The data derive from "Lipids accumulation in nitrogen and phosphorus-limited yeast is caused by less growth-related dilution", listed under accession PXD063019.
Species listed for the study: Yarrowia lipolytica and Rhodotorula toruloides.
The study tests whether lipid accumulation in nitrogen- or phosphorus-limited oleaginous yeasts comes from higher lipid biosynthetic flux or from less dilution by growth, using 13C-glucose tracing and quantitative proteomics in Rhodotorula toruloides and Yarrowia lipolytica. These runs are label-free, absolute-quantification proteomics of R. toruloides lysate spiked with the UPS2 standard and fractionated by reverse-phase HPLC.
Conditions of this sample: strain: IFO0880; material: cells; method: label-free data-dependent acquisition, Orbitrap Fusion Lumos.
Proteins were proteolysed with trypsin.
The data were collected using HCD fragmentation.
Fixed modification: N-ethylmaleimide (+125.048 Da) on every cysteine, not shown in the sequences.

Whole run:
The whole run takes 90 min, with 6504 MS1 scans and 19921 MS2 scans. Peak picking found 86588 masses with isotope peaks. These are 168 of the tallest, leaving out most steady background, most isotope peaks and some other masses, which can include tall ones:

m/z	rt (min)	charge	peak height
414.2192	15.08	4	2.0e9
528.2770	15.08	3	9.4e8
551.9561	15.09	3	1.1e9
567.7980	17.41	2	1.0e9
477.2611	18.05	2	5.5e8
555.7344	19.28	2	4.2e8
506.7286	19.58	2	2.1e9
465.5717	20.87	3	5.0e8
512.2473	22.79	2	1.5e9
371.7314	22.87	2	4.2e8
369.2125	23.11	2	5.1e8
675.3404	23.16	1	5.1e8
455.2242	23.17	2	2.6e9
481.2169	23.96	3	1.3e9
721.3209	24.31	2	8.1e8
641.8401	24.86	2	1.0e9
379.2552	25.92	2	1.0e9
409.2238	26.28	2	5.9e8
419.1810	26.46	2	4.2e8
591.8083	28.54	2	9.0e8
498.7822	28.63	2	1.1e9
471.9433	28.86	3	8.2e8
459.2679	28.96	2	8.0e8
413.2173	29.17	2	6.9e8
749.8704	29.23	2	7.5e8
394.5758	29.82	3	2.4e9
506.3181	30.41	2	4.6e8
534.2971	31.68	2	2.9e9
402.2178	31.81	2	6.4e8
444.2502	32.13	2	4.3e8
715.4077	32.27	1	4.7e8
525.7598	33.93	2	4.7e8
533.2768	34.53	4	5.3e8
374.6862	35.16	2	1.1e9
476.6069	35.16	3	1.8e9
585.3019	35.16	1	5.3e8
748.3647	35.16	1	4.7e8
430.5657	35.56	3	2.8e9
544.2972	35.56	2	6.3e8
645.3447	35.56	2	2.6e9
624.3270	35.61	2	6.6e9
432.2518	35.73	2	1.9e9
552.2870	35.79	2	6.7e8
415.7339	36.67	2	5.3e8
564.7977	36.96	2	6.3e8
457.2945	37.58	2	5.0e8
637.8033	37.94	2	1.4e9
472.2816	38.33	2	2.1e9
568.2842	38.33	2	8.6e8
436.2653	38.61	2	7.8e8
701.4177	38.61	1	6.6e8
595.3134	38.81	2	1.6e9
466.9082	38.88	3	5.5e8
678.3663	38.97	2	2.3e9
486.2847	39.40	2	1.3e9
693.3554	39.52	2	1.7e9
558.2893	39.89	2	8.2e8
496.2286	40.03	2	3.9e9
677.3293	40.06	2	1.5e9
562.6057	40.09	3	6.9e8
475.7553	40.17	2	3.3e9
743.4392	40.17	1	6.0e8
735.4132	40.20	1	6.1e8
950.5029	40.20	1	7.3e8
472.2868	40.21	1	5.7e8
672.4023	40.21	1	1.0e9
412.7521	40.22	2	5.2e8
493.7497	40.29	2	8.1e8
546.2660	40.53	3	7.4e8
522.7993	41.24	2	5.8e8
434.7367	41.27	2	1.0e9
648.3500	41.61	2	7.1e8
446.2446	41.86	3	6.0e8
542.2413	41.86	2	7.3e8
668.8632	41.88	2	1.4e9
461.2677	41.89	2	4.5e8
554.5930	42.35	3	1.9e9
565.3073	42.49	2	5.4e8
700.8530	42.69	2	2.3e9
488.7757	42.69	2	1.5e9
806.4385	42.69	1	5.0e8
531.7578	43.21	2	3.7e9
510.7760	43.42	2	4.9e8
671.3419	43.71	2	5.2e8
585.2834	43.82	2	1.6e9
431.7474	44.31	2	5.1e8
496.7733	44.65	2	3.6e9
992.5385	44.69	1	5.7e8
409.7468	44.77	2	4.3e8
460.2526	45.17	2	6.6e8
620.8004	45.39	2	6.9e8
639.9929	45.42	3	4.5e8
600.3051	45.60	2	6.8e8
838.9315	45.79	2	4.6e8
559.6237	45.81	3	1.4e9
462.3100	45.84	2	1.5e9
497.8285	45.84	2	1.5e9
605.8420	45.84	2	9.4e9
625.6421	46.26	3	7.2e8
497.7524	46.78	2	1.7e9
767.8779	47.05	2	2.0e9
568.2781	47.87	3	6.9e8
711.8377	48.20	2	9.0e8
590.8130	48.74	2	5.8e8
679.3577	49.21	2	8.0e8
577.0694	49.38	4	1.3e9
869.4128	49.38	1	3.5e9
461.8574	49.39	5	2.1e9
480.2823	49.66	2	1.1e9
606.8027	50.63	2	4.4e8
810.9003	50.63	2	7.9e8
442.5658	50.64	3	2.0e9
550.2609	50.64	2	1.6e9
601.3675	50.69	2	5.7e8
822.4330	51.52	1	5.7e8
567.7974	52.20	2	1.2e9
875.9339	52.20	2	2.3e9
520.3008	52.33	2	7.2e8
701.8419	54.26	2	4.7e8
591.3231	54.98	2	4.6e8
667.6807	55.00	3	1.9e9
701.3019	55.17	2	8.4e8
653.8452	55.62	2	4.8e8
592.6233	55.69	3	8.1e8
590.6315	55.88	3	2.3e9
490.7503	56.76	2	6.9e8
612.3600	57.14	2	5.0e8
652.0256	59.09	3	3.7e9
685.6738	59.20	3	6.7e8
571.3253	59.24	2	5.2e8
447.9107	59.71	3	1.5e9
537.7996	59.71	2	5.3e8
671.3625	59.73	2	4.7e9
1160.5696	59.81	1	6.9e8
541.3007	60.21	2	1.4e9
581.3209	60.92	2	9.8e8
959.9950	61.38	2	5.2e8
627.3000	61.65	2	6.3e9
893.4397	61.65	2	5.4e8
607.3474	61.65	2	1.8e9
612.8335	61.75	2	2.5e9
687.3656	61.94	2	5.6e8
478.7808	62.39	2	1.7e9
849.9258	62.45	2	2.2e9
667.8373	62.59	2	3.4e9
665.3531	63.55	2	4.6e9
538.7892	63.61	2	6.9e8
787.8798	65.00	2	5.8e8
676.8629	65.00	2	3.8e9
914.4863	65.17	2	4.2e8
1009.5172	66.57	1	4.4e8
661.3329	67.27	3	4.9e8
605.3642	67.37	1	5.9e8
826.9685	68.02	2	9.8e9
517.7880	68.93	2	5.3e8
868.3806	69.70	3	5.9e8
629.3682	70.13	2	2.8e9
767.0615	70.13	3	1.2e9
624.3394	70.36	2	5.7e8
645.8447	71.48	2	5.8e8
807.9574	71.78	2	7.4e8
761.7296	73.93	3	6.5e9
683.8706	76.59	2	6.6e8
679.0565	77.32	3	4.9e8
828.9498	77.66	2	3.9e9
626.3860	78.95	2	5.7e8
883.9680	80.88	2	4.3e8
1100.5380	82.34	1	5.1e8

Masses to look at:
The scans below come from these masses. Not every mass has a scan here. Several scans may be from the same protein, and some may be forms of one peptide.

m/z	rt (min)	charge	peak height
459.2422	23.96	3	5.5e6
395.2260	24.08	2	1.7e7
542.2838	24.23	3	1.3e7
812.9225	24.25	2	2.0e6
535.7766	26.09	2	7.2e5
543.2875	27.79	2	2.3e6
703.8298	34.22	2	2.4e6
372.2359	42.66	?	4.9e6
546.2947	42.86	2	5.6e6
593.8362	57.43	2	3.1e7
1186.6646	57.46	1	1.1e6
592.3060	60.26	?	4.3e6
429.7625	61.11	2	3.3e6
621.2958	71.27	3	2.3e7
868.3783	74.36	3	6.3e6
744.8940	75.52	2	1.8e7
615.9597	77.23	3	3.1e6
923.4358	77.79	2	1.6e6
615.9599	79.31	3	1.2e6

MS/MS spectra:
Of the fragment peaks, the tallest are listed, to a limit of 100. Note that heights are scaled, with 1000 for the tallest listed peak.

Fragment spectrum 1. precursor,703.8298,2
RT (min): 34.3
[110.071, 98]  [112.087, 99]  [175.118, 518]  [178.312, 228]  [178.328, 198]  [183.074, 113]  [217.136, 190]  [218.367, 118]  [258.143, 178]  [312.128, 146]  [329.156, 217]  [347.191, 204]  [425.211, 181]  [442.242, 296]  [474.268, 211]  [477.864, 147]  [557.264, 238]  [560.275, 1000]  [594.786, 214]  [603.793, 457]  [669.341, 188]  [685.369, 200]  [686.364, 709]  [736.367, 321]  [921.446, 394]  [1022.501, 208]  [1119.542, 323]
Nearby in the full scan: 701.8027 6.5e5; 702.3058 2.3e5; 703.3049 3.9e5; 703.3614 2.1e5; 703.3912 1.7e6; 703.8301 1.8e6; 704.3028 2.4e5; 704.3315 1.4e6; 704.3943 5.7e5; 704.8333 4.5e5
Interpreted peaks: 112.087 [R-NH3 immonium], 175.118 [y1], 183.074 [b2-H2O], 474.268 [y4], 560.275 [y10++], 594.786 [y11-H2O++], 603.793 [y11++], 736.367 [y6], 921.446 [y8], 1022.501 [y9], 1119.542 [y10]
Match: EASPTGQFDTPTR
Estimated confidence: 98%

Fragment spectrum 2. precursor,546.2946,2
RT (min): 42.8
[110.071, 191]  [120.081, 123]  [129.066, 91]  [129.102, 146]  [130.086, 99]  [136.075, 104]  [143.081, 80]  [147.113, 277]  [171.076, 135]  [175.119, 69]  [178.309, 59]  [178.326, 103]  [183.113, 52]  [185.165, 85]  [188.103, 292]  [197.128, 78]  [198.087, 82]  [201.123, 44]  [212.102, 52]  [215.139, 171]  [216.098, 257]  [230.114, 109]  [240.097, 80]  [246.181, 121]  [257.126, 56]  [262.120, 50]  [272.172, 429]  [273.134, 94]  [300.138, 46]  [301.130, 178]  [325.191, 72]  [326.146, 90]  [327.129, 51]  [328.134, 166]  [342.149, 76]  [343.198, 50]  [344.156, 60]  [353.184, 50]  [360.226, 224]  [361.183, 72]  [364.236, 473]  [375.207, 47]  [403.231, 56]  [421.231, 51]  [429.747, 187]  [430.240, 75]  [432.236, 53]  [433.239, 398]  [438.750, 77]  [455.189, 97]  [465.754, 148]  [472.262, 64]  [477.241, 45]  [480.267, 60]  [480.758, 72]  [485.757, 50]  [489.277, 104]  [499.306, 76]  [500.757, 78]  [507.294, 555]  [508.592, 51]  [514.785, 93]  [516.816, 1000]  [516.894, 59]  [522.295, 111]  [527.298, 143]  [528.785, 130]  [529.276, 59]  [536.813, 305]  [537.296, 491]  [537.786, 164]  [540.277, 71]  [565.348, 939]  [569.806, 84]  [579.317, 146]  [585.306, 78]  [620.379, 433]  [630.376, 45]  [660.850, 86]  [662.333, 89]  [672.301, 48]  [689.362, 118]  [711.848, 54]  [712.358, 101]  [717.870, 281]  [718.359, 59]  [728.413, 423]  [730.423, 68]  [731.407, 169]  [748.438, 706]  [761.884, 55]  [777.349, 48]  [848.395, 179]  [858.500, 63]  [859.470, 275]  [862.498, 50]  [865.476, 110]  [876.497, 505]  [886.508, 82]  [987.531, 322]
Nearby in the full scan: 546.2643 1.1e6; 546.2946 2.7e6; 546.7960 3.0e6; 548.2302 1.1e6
Interpreted peaks: 120.081 [F immonium], 129.102 [y1-H2O], 130.086 [y1-NH3], 147.113 [y1], 188.103 [a2], 198.087 [b2-H2O], 216.098 [b2], 246.181 [y2], 326.146 [b3-H2O], 327.129 [b3-NH3], 343.198 [y3-NH3], 344.156 [b3], 360.226 [y3], 375.207 [int IFN], 430.240 [y7-NH3++], 438.750 [y7++], 455.189 [b4-NH3], 480.267 [y8-H2O++], 480.758 [y8-NH3++], 489.277 [y8++], 507.294 [y4], 537.296 [precursor-H2O++], 537.786 [precursor-NH3++], 585.306 [b5], 620.379 [y5], 731.407 [y6-NH3], 748.438 [y6], 859.470 [y7-NH3], 876.497 [y7]
Match: NTQQIFNVK
Estimated confidence: 99%

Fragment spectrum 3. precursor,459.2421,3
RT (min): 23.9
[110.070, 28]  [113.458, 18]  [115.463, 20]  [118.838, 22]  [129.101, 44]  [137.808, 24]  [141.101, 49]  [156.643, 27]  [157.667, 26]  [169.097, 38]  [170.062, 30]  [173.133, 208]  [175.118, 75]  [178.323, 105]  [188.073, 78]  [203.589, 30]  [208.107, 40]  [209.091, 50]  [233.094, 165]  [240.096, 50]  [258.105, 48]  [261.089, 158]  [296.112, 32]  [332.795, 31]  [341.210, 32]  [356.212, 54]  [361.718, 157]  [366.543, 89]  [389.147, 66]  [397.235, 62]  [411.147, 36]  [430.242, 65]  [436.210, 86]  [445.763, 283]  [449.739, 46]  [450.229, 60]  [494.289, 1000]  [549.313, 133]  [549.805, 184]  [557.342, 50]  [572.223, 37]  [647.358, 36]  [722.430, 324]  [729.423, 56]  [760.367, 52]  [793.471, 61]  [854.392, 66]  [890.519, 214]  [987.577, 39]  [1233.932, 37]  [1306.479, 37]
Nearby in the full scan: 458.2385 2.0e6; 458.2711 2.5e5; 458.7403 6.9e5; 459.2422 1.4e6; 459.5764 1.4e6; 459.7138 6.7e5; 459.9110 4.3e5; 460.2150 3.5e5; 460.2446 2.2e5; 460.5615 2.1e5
Interpreted peaks: 129.101 [y1-H2O], 141.101 [int PA-CO], 169.097 [int PA], 233.094 [a2], 261.089 [b2], 361.718 [y7++], 389.147 [b3], 397.235 [y8++], 445.763 [y9++], 494.289 [y10++], 549.805 [y11-NH3++], 722.430 [y7], 793.471 [y8], 890.519 [y9], 987.577 [y10]
Match: MEQPPAPGRAPPK
Estimated confidence: 90%

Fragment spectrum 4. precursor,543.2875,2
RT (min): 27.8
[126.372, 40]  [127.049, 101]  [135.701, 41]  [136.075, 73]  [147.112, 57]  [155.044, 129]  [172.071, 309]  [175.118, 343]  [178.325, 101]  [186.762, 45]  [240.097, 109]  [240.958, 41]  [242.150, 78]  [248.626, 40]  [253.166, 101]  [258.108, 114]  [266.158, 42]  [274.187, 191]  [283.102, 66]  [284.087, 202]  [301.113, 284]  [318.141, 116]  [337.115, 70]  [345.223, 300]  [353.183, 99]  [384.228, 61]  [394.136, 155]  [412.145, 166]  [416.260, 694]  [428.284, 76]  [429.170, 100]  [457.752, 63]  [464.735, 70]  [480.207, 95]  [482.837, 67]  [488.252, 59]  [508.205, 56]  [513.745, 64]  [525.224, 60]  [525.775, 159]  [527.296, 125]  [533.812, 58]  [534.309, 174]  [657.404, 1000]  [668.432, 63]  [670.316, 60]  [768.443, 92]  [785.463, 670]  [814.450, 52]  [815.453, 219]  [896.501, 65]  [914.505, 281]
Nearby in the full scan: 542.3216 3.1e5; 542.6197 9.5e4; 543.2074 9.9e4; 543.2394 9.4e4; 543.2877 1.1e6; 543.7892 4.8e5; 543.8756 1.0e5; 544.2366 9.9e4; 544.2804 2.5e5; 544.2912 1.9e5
Interpreted peaks: 155.044 [b2-NH3], 172.071 [b2], 175.118 [y1], 240.097 [int EQ-H2O], 242.150 [int QL], 258.108 [int EQ], 274.187 [y2], 283.102 [b3-H2O], 284.087 [b3-NH3], 301.113 [b3], 345.223 [y3], 412.145 [b4-NH3], 416.260 [y4], 429.170 [b4], 457.752 [y8++], 525.224 [b5-NH3], 527.296 [y5-NH3], 657.404 [y6], 670.316 [b6], 768.443 [y7-NH3], 785.463 [y7], 896.501 [y8-H2O], 914.505 [y8]
Match: GNEQLQAAVR
Estimated confidence: 99%

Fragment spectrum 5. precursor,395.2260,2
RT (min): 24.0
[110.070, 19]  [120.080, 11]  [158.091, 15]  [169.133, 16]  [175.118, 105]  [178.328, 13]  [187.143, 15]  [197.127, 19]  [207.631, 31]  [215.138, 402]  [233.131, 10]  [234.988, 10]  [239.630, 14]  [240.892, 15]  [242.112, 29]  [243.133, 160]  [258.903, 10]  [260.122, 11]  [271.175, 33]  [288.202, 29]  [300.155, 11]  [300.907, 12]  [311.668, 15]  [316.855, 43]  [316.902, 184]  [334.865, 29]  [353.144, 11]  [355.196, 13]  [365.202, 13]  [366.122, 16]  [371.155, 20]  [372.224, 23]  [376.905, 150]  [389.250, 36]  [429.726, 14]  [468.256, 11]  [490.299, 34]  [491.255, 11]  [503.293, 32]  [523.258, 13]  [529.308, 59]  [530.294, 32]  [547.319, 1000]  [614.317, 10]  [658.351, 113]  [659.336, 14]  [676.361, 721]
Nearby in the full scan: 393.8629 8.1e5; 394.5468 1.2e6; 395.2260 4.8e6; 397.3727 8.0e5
Interpreted peaks: 158.091 [y1-NH3], 175.118 [y1], 215.138 [a2], 242.112 [int GTT-H2O], 243.133 [b2], 260.122 [int GTT], 271.175 [y2-NH3], 288.202 [y2], 300.155 [b3], 372.224 [y3-NH3], 389.250 [y3], 490.299 [y4], 529.308 [y5-H2O], 530.294 [y5-NH3], 547.319 [y5], 658.351 [y6-H2O], 659.336 [y6-NH3], 676.361 [y6]
Match: IEGTTLR
Estimated confidence: 99%

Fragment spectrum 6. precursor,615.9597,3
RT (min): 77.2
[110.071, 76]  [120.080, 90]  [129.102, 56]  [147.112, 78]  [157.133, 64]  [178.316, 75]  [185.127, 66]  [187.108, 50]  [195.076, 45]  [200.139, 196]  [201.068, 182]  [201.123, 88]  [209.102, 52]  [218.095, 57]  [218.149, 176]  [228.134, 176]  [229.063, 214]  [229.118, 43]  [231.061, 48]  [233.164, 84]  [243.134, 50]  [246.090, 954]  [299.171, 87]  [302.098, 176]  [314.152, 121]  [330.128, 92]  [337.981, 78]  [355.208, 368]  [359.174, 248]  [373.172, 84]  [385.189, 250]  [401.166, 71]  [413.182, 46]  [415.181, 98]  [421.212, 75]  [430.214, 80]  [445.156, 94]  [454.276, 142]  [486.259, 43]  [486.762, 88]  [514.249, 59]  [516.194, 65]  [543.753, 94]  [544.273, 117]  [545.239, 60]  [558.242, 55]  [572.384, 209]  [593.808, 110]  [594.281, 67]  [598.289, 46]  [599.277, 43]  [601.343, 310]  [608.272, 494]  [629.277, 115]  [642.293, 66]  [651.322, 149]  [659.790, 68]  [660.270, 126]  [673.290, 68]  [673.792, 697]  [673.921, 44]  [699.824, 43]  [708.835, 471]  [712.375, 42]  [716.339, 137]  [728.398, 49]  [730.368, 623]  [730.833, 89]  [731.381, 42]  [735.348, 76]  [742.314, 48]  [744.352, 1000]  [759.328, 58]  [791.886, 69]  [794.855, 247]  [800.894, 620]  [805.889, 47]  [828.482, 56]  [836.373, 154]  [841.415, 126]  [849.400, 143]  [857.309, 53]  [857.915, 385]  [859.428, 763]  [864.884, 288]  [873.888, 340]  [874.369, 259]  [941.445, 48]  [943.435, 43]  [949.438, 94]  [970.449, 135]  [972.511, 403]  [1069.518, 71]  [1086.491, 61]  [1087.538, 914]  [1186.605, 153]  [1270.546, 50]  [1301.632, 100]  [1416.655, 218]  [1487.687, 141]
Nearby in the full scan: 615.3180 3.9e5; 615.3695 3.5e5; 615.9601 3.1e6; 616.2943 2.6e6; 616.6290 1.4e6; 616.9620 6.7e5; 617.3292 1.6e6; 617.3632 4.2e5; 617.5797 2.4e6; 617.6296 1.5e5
Interpreted peaks: 110.071 [H immonium], 120.080 [F immonium], 129.102 [y1-H2O], 147.112 [y1], 157.133 [int LA-CO], 185.127 [int LA], 200.139 [y2-H2O], 201.123 [y2-NH3], 209.102 [int HA], 218.095 [a2], 218.149 [y2], 228.134 [int NL], 229.063 [b2-NH3], 229.118 [int DL], 231.061 [int DD], 243.134 [int LE], 246.090 [b2], 299.171 [int NLA], 302.098 [int ADD], 330.128 [int DDV], 355.208 [y3], 359.174 [b3], 401.166 [int ADDV], 413.182 [b4-NH3], 415.181 [int LADD], 421.212 [y7-H2O++], 430.214 [b4], 445.156 [int DDVD], 454.276 [y4], 486.762 [y8++], 544.273 [y9++], 545.239 [b5], 593.808 [y10++], 601.343 [y5], 651.322 [y11++], 660.270 [b6], 699.824 [y12-H2O++], 708.835 [y12++], 712.375 [y6-H2O], 735.348 [y13-H2O++], 744.352 [y13++], 759.328 [b7], 791.886 [y14-H2O++], 800.894 [y14++], 841.415 [y7-H2O], 849.400 [y15-NH3++], 857.915 [y15++], 859.428 [y7], 972.511 [y8], 1069.518 [y9-H2O], 1087.538 [y9], 1186.605 [y10], 1301.632 [y11], 1416.655 [y12], 1487.687 [y13]
Match: MNLADDVDLEEFVHAK
Estimated confidence: 99%

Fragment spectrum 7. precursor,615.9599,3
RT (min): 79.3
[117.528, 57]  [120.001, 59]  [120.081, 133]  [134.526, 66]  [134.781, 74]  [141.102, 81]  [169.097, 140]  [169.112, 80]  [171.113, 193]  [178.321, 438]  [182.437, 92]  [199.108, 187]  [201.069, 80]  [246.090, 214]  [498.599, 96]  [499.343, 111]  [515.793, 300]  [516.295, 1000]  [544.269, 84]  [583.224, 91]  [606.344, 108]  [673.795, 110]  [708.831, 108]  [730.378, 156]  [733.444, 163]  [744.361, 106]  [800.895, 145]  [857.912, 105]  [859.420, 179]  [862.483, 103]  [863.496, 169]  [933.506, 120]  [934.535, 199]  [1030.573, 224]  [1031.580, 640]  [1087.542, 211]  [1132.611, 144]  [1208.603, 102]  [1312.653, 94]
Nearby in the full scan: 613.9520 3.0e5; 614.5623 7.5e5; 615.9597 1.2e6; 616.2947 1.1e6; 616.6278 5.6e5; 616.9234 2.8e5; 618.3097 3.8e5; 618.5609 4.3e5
Same precursor as scan 6, but 2 min later. The peaks in common include that scan's b2, y7, y9, y9++, y12++, y13++, y14++ and y15++.
Interpreted peaks: 120.081 [F immonium], 246.090 [b2], 544.269 [y9++], 708.831 [y12++], 730.378 [y6], 744.361 [y13++], 800.895 [y14++], 857.912 [y15++], 859.420 [y7], 1087.542 [y9]
Match: MNLADDVDLEEFVHAK
Estimated confidence: 90%

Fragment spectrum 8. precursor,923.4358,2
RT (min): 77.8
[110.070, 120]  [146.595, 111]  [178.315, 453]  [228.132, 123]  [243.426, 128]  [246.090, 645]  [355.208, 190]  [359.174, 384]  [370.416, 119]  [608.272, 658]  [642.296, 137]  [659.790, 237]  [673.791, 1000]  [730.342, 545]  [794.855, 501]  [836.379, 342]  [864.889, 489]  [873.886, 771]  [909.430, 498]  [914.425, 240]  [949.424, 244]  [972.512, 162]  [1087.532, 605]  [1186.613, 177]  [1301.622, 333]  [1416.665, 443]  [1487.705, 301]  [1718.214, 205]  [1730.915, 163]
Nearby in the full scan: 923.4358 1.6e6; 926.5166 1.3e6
The same neutral mass as scan 6, at another charge. Shared peaks include that scan's b3, y3, y8, y9, y10, y11, y12 and y13.
Interpreted peaks: 110.070 [H immonium], 246.090 [b2], 355.208 [y3], 359.174 [b3], 914.425 [precursor-H2O++], 972.512 [y8], 1087.532 [y9], 1186.613 [y10], 1301.622 [y11], 1416.665 [y12], 1487.705 [y13]
Match: MNLADDVDLEEFVHAK
Estimated confidence: 99%

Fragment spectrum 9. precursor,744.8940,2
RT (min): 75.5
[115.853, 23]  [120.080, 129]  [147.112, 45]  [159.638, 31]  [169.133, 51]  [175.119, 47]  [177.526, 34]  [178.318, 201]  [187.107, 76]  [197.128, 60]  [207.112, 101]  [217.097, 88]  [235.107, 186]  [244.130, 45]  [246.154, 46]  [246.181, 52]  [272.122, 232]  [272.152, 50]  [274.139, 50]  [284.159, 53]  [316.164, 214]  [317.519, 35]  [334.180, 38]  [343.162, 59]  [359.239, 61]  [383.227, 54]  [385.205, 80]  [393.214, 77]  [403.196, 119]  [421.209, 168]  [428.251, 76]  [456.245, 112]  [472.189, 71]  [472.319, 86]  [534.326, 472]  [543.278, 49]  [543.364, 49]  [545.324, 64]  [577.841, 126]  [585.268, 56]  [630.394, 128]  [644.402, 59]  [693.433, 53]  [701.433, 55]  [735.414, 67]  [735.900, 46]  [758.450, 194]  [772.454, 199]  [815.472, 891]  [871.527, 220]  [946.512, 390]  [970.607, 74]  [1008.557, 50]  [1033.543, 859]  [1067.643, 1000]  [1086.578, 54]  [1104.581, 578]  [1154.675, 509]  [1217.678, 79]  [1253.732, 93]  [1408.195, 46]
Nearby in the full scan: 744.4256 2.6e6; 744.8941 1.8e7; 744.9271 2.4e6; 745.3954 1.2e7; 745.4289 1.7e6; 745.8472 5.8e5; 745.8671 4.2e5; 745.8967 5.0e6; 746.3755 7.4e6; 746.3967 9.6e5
Interpreted peaks: 175.119 [y1], 244.130 [a3], 246.154 [y2], 272.122 [b3], 359.239 [y3], 385.205 [b4], 428.251 [a5], 456.245 [b5], 472.319 [y4], 543.278 [b6], 543.364 [y5], 630.394 [y6], 701.433 [y7], 735.900 [precursor-H2O++], 758.450 [y8], 815.472 [y9], 946.512 [y10], 1033.543 [y11], 1086.578 [y12-H2O], 1104.581 [y12], 1217.678 [y13]
Match: GDVLASMGGASALLAR
Estimated confidence: 99%

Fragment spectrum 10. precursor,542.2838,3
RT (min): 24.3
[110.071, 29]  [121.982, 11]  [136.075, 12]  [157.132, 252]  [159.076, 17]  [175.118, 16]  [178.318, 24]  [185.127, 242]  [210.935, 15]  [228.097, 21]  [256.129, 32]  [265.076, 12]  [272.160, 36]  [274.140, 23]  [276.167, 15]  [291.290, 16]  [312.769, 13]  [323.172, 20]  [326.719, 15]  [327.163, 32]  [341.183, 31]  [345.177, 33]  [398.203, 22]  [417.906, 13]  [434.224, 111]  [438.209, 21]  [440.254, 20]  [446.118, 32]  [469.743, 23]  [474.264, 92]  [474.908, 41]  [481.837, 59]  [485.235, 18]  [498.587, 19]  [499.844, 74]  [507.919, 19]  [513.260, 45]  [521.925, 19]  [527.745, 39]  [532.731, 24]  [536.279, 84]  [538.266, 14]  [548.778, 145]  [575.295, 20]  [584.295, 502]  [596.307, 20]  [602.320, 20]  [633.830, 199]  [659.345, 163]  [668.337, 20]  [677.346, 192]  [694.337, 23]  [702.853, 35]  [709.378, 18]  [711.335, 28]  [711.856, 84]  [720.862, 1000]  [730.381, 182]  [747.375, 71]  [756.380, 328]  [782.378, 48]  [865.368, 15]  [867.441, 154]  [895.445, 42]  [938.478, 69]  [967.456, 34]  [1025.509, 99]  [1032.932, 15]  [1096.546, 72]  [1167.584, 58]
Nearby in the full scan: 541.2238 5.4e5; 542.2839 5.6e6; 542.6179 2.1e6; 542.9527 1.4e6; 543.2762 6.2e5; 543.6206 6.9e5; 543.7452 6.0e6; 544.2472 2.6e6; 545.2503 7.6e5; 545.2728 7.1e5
Interpreted peaks: 110.071 [H immonium], 157.132 [a2], 159.076 [int AS], 175.118 [y1], 185.127 [b2], 256.129 [int SSV-H2O], 272.160 [b3], 274.140 [int SSV], 276.167 [y2], 327.163 [int QPT], 341.183 [b4-H2O], 345.177 [int ASSV], 434.224 [y8++], 440.254 [b5-H2O], 469.743 [y9++], 474.264 [y4], 513.260 [y10++], 536.279 [precursor-H2O+++], 548.778 [y11++], 575.295 [y12-H2O++], 584.295 [y12++], 602.320 [y5], 633.830 [y13++], 659.345 [y6], 668.337 [y14-H2O++], 677.346 [y14++], 711.856 [y15-H2O++], 720.862 [y15++], 730.381 [y7], 747.375 [y16-H2O++], 756.380 [y16++], 867.441 [y8], 938.478 [y9], 1025.509 [y10], 1096.546 [y11], 1167.584 [y12]
Match: LASSVAASAHAGQPTTR
Estimated confidence: 99%

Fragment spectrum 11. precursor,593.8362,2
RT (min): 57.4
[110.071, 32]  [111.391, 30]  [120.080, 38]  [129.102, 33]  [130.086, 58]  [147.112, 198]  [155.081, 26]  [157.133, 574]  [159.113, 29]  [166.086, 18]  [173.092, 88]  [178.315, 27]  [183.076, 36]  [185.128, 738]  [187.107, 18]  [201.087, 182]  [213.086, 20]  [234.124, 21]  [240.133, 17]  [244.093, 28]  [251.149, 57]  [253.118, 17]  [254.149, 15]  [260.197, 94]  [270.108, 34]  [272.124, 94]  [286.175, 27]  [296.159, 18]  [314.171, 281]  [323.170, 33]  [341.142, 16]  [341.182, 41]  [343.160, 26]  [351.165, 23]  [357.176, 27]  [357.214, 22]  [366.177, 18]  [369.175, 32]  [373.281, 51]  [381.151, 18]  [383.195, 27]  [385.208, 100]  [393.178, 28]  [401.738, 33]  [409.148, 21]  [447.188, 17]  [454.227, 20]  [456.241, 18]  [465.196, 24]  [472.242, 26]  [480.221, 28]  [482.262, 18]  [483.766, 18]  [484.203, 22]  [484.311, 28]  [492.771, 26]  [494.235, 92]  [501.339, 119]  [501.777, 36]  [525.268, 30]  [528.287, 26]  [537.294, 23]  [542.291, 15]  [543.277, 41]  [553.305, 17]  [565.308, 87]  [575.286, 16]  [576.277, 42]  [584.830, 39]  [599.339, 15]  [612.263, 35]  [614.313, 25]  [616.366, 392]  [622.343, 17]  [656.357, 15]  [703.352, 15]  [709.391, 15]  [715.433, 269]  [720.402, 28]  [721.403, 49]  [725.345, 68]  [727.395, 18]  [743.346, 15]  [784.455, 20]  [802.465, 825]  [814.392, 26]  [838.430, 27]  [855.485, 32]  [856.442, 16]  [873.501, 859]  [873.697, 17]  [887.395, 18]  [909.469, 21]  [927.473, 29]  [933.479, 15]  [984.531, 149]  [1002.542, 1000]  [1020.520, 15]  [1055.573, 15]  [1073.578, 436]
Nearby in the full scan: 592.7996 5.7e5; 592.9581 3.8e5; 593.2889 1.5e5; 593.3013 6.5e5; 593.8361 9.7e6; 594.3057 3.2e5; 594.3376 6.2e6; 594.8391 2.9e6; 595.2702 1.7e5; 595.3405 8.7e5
Interpreted peaks: 129.102 [y1-H2O], 130.086 [y1-NH3], 147.112 [y1], 157.133 [a2], 159.113 [int SV-CO], 173.092 [int AE-CO], 183.076 [int AE-H2O], 185.128 [b2], 187.107 [int SV], 201.087 [int AE], 244.093 [int DQ], 260.197 [y2], 272.124 [int AEA], 286.175 [a3], 296.159 [b3-H2O], 314.171 [b3], 343.160 [int VDQ], 357.176 [int DQL], 357.214 [a4], 373.281 [y3], 385.208 [b4], 401.738 [y7++], 454.227 [b5-H2O], 456.241 [int VDQL], 472.242 [b5], 484.311 [y4-NH3], 492.771 [y9-H2O++], 501.339 [y4], 501.777 [y9++], 528.287 [y10-H2O++], 537.294 [y10++], 584.830 [precursor-H2O++], 599.339 [y5-NH3], 616.366 [y5], 715.433 [y6], 784.455 [y7-H2O], 802.465 [y7], 814.392 [b8], 855.485 [y8-H2O], 873.501 [y8], 909.469 [b9-H2O], 927.473 [b9], 984.531 [y9-H2O], 1002.542 [y9], 1055.573 [y10-H2O], 1073.578 [y10]
Match: LAEASVDQLIK
Estimated confidence: 99%

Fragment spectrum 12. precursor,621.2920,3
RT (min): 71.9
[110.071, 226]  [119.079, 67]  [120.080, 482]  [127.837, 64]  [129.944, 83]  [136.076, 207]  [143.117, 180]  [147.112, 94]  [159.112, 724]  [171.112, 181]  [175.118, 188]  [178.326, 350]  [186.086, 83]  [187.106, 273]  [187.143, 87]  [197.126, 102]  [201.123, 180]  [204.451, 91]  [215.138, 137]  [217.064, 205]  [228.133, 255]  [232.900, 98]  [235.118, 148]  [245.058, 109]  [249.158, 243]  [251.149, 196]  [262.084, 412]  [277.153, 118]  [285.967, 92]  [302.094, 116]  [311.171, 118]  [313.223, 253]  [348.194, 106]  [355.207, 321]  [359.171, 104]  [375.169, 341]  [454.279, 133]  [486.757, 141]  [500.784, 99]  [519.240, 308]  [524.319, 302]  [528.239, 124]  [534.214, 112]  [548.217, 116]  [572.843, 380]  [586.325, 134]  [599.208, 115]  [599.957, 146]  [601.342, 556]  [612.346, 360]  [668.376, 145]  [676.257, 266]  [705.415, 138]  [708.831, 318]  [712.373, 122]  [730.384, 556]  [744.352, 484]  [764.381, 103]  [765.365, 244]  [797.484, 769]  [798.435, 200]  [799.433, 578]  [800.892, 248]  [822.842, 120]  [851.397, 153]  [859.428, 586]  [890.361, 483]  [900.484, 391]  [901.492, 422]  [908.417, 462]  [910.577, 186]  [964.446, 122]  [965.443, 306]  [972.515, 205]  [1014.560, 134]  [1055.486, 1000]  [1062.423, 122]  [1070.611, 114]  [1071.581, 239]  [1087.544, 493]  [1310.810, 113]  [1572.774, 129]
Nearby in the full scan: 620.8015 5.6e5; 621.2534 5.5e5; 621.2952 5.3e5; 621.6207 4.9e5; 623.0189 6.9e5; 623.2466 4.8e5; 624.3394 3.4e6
Relative to scan 7, this peptide measures about 16.00 Da heavier. Shared peaks include that scan's y6, y7, y9, y12++, y13++ and y14++. Shifted by that mass: that scan's b2 to 262.084.
Interpreted peaks: 110.071 [H immonium], 120.080 [F immonium], 147.112 [y1], 201.123 [y2-NH3], 245.058 [b2-NH3], 262.084 [b2], 311.171 [b3-CH4SO], 355.207 [y3], 375.169 [b3], 454.279 [y4], 486.757 [y8++], 519.240 [int LEEF], 599.957 [precursor-CH4SO+++], 601.342 [y5], 676.257 [b6], 708.831 [y12++], 712.373 [y6-H2O], 730.384 [y6], 744.352 [y13++], 800.892 [y14++], 859.428 [y7], 972.515 [y8], 1087.544 [y9]
Match: M[+15.9949]NLADDVDLEEFVHAK
Estimated confidence: 99%

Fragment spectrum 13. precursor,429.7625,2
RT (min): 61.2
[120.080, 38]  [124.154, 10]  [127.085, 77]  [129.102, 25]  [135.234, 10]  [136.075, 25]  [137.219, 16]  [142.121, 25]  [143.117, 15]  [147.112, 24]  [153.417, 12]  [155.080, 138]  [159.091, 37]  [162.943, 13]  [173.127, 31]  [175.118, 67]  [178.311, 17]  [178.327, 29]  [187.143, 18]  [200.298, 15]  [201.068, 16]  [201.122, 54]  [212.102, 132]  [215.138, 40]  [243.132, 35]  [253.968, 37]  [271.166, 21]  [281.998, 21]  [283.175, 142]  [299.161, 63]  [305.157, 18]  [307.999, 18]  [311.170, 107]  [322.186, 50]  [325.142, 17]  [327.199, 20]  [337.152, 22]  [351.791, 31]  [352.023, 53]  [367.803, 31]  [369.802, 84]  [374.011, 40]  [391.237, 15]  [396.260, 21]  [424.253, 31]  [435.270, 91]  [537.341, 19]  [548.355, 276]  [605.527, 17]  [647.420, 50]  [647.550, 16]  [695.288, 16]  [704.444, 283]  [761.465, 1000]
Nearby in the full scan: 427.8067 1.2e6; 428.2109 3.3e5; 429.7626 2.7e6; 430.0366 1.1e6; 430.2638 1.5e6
Interpreted peaks: 120.080 [F immonium], 127.085 [a2], 155.080 [b2], 175.118 [y1], 212.102 [b3], 283.175 [a4], 305.157 [y2-NH3], 311.170 [b4], 322.186 [y2], 327.199 [int GGVL], 396.260 [a5], 424.253 [b5], 435.270 [y3], 537.341 [b6], 548.355 [y4], 647.420 [y5], 704.444 [y6], 761.465 [y7]
Match: PGGVLLFR
Estimated confidence: 99%

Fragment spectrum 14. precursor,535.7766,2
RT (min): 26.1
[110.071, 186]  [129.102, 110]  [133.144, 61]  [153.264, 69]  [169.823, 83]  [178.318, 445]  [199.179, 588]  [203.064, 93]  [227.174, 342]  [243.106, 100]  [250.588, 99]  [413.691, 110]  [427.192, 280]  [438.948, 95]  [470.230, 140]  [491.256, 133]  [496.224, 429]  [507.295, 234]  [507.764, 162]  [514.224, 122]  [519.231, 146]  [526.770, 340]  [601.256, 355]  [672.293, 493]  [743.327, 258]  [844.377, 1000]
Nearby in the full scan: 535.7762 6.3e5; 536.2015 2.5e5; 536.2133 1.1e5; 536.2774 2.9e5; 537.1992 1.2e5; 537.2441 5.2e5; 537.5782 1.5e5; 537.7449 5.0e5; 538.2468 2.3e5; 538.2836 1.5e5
Interpreted peaks: 110.071 [H immonium], 199.179 [a2], 227.174 [b2], 243.106 [y2], 413.691 [y9-H2O++], 427.192 [y4], 470.230 [y10-H2O++], 514.224 [y5], 526.770 [precursor-H2O++], 601.256 [y6], 672.293 [y7], 743.327 [y8], 844.377 [y9]
Match: ILTAASSPSSH
Estimated confidence: 99%

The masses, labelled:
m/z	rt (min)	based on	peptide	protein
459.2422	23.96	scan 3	MEQPPAPGRAPPK	BY PROTMAP: gi|472582264|gb|EMS19960.1| SH3 domain protein [Rhodosporidium toruloides NP11] gi|647399630|emb|CDR44528.1| RHTO0S09e05622g1_1 [Rhodosporidium toruloides] (A0A0K3CMR4)
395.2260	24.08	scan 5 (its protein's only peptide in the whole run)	IEGTTLR	BY PROTMAP: gi|472584917|gb|EMS22492.1| quinone oxidoreductase [Rhodosporidium toruloides NP11] gi|647400947|emb|CDR46817.1| RHTO0S13e02190g1_1 [Rhodosporidium toruloides] (A0A0K3CVC2) (rests on one peptide)
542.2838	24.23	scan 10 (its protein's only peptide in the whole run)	LASSVAASAHAGQPTTR	RNA polymerase Rpc34 subunit-domain containing protein (A0A0K3CGR5) (rests on one peptide)
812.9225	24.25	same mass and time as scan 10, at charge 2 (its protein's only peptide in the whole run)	LASSVAASAHAGQPTTR	RNA polymerase Rpc34 subunit-domain containing protein (A0A0K3CGR5) (rests on one peptide)
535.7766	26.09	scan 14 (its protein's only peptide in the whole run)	ILTAASSPSSH	Alpha-mannosidase (A0A0K3CRH4) (rests on one peptide)
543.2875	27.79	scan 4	GNEQLQAAVR	BY PROTMAP: gi|342320239|gb|EGU12181.1| putative Leucine repeat containing protein [Rhodotorula glutinis ATCC 204091] (A0A0K3CLQ7)
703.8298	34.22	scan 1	EASPTGQFDTPTR	BY PROTMAP: gi|342320239|gb|EGU12181.1| putative Leucine repeat containing protein [Rhodotorula glutinis ATCC 204091] (A0A0K3CLQ7)
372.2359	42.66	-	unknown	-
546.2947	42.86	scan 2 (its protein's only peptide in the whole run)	NTQQIFNVK	Cysteine proteinase 1, mitochondrial (A0A2T0A8B8) (rests on one peptide)
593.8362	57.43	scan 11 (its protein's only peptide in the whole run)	LAEASVDQLIK	Maintenance of telomere capping protein 1 (A0A0K3CFL7) (rests on one peptide)
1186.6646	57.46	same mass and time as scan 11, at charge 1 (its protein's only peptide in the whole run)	LAEASVDQLIK	Maintenance of telomere capping protein 1 (A0A0K3CFL7) (rests on one peptide)
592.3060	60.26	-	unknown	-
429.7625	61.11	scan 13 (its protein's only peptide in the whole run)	PGGVLLFR	RHTO0S07e07514g1_1 (A0A061B830) (rests on one peptide)
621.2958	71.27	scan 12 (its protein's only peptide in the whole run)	M[+15.9949]NLADDVDLEEFVHAK	26S proteasome regulatory subunit 4 homolog (A0A2S9ZWU1) (rests on one peptide)
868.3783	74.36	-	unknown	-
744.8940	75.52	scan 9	GDVLASMGGASALLAR	BY PROTMAP: gi|472582264|gb|EMS19960.1| SH3 domain protein [Rhodosporidium toruloides NP11] gi|647399630|emb|CDR44528.1| RHTO0S09e05622g1_1 [Rhodosporidium toruloides] (A0A0K3CMR4)
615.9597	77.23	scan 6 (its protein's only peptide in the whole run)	MNLADDVDLEEFVHAK	26S proteasome regulatory subunit 4 homolog (A0A2S9ZWU1) (rests on one peptide)
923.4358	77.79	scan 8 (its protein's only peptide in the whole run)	MNLADDVDLEEFVHAK	26S proteasome regulatory subunit 4 homolog (A0A2S9ZWU1) (rests on one peptide)
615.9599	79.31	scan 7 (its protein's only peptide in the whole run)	MNLADDVDLEEFVHAK	26S proteasome regulatory subunit 4 homolog (A0A2S9ZWU1) (rests on one peptide)

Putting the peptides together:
- Scans 1 and 4: 2 peptides of BY PROTMAP: gi|342320239|gb|EGU12181.1| putative Leucine repeat containing protein [Rhodotorula glutinis ATCC 204091] (FGENESH: predicted gene_11.230, A0A0K3CLQ7). These scans cover residues 49-61 and 280-289 of its 1917 residues.
- Scans 3 and 9: 2 peptides of BY PROTMAP: gi|472582264|gb|EMS19960.1| SH3 domain protein [Rhodosporidium toruloides NP11] gi|647399630|emb|CDR44528.1| RHTO0S09e05622g1_1 [Rhodosporidium toruloides] (FGENESH: predicted gene_11.112, A0A0K3CMR4). These scans cover residues 288-300 and 541-556 of its 1345 residues.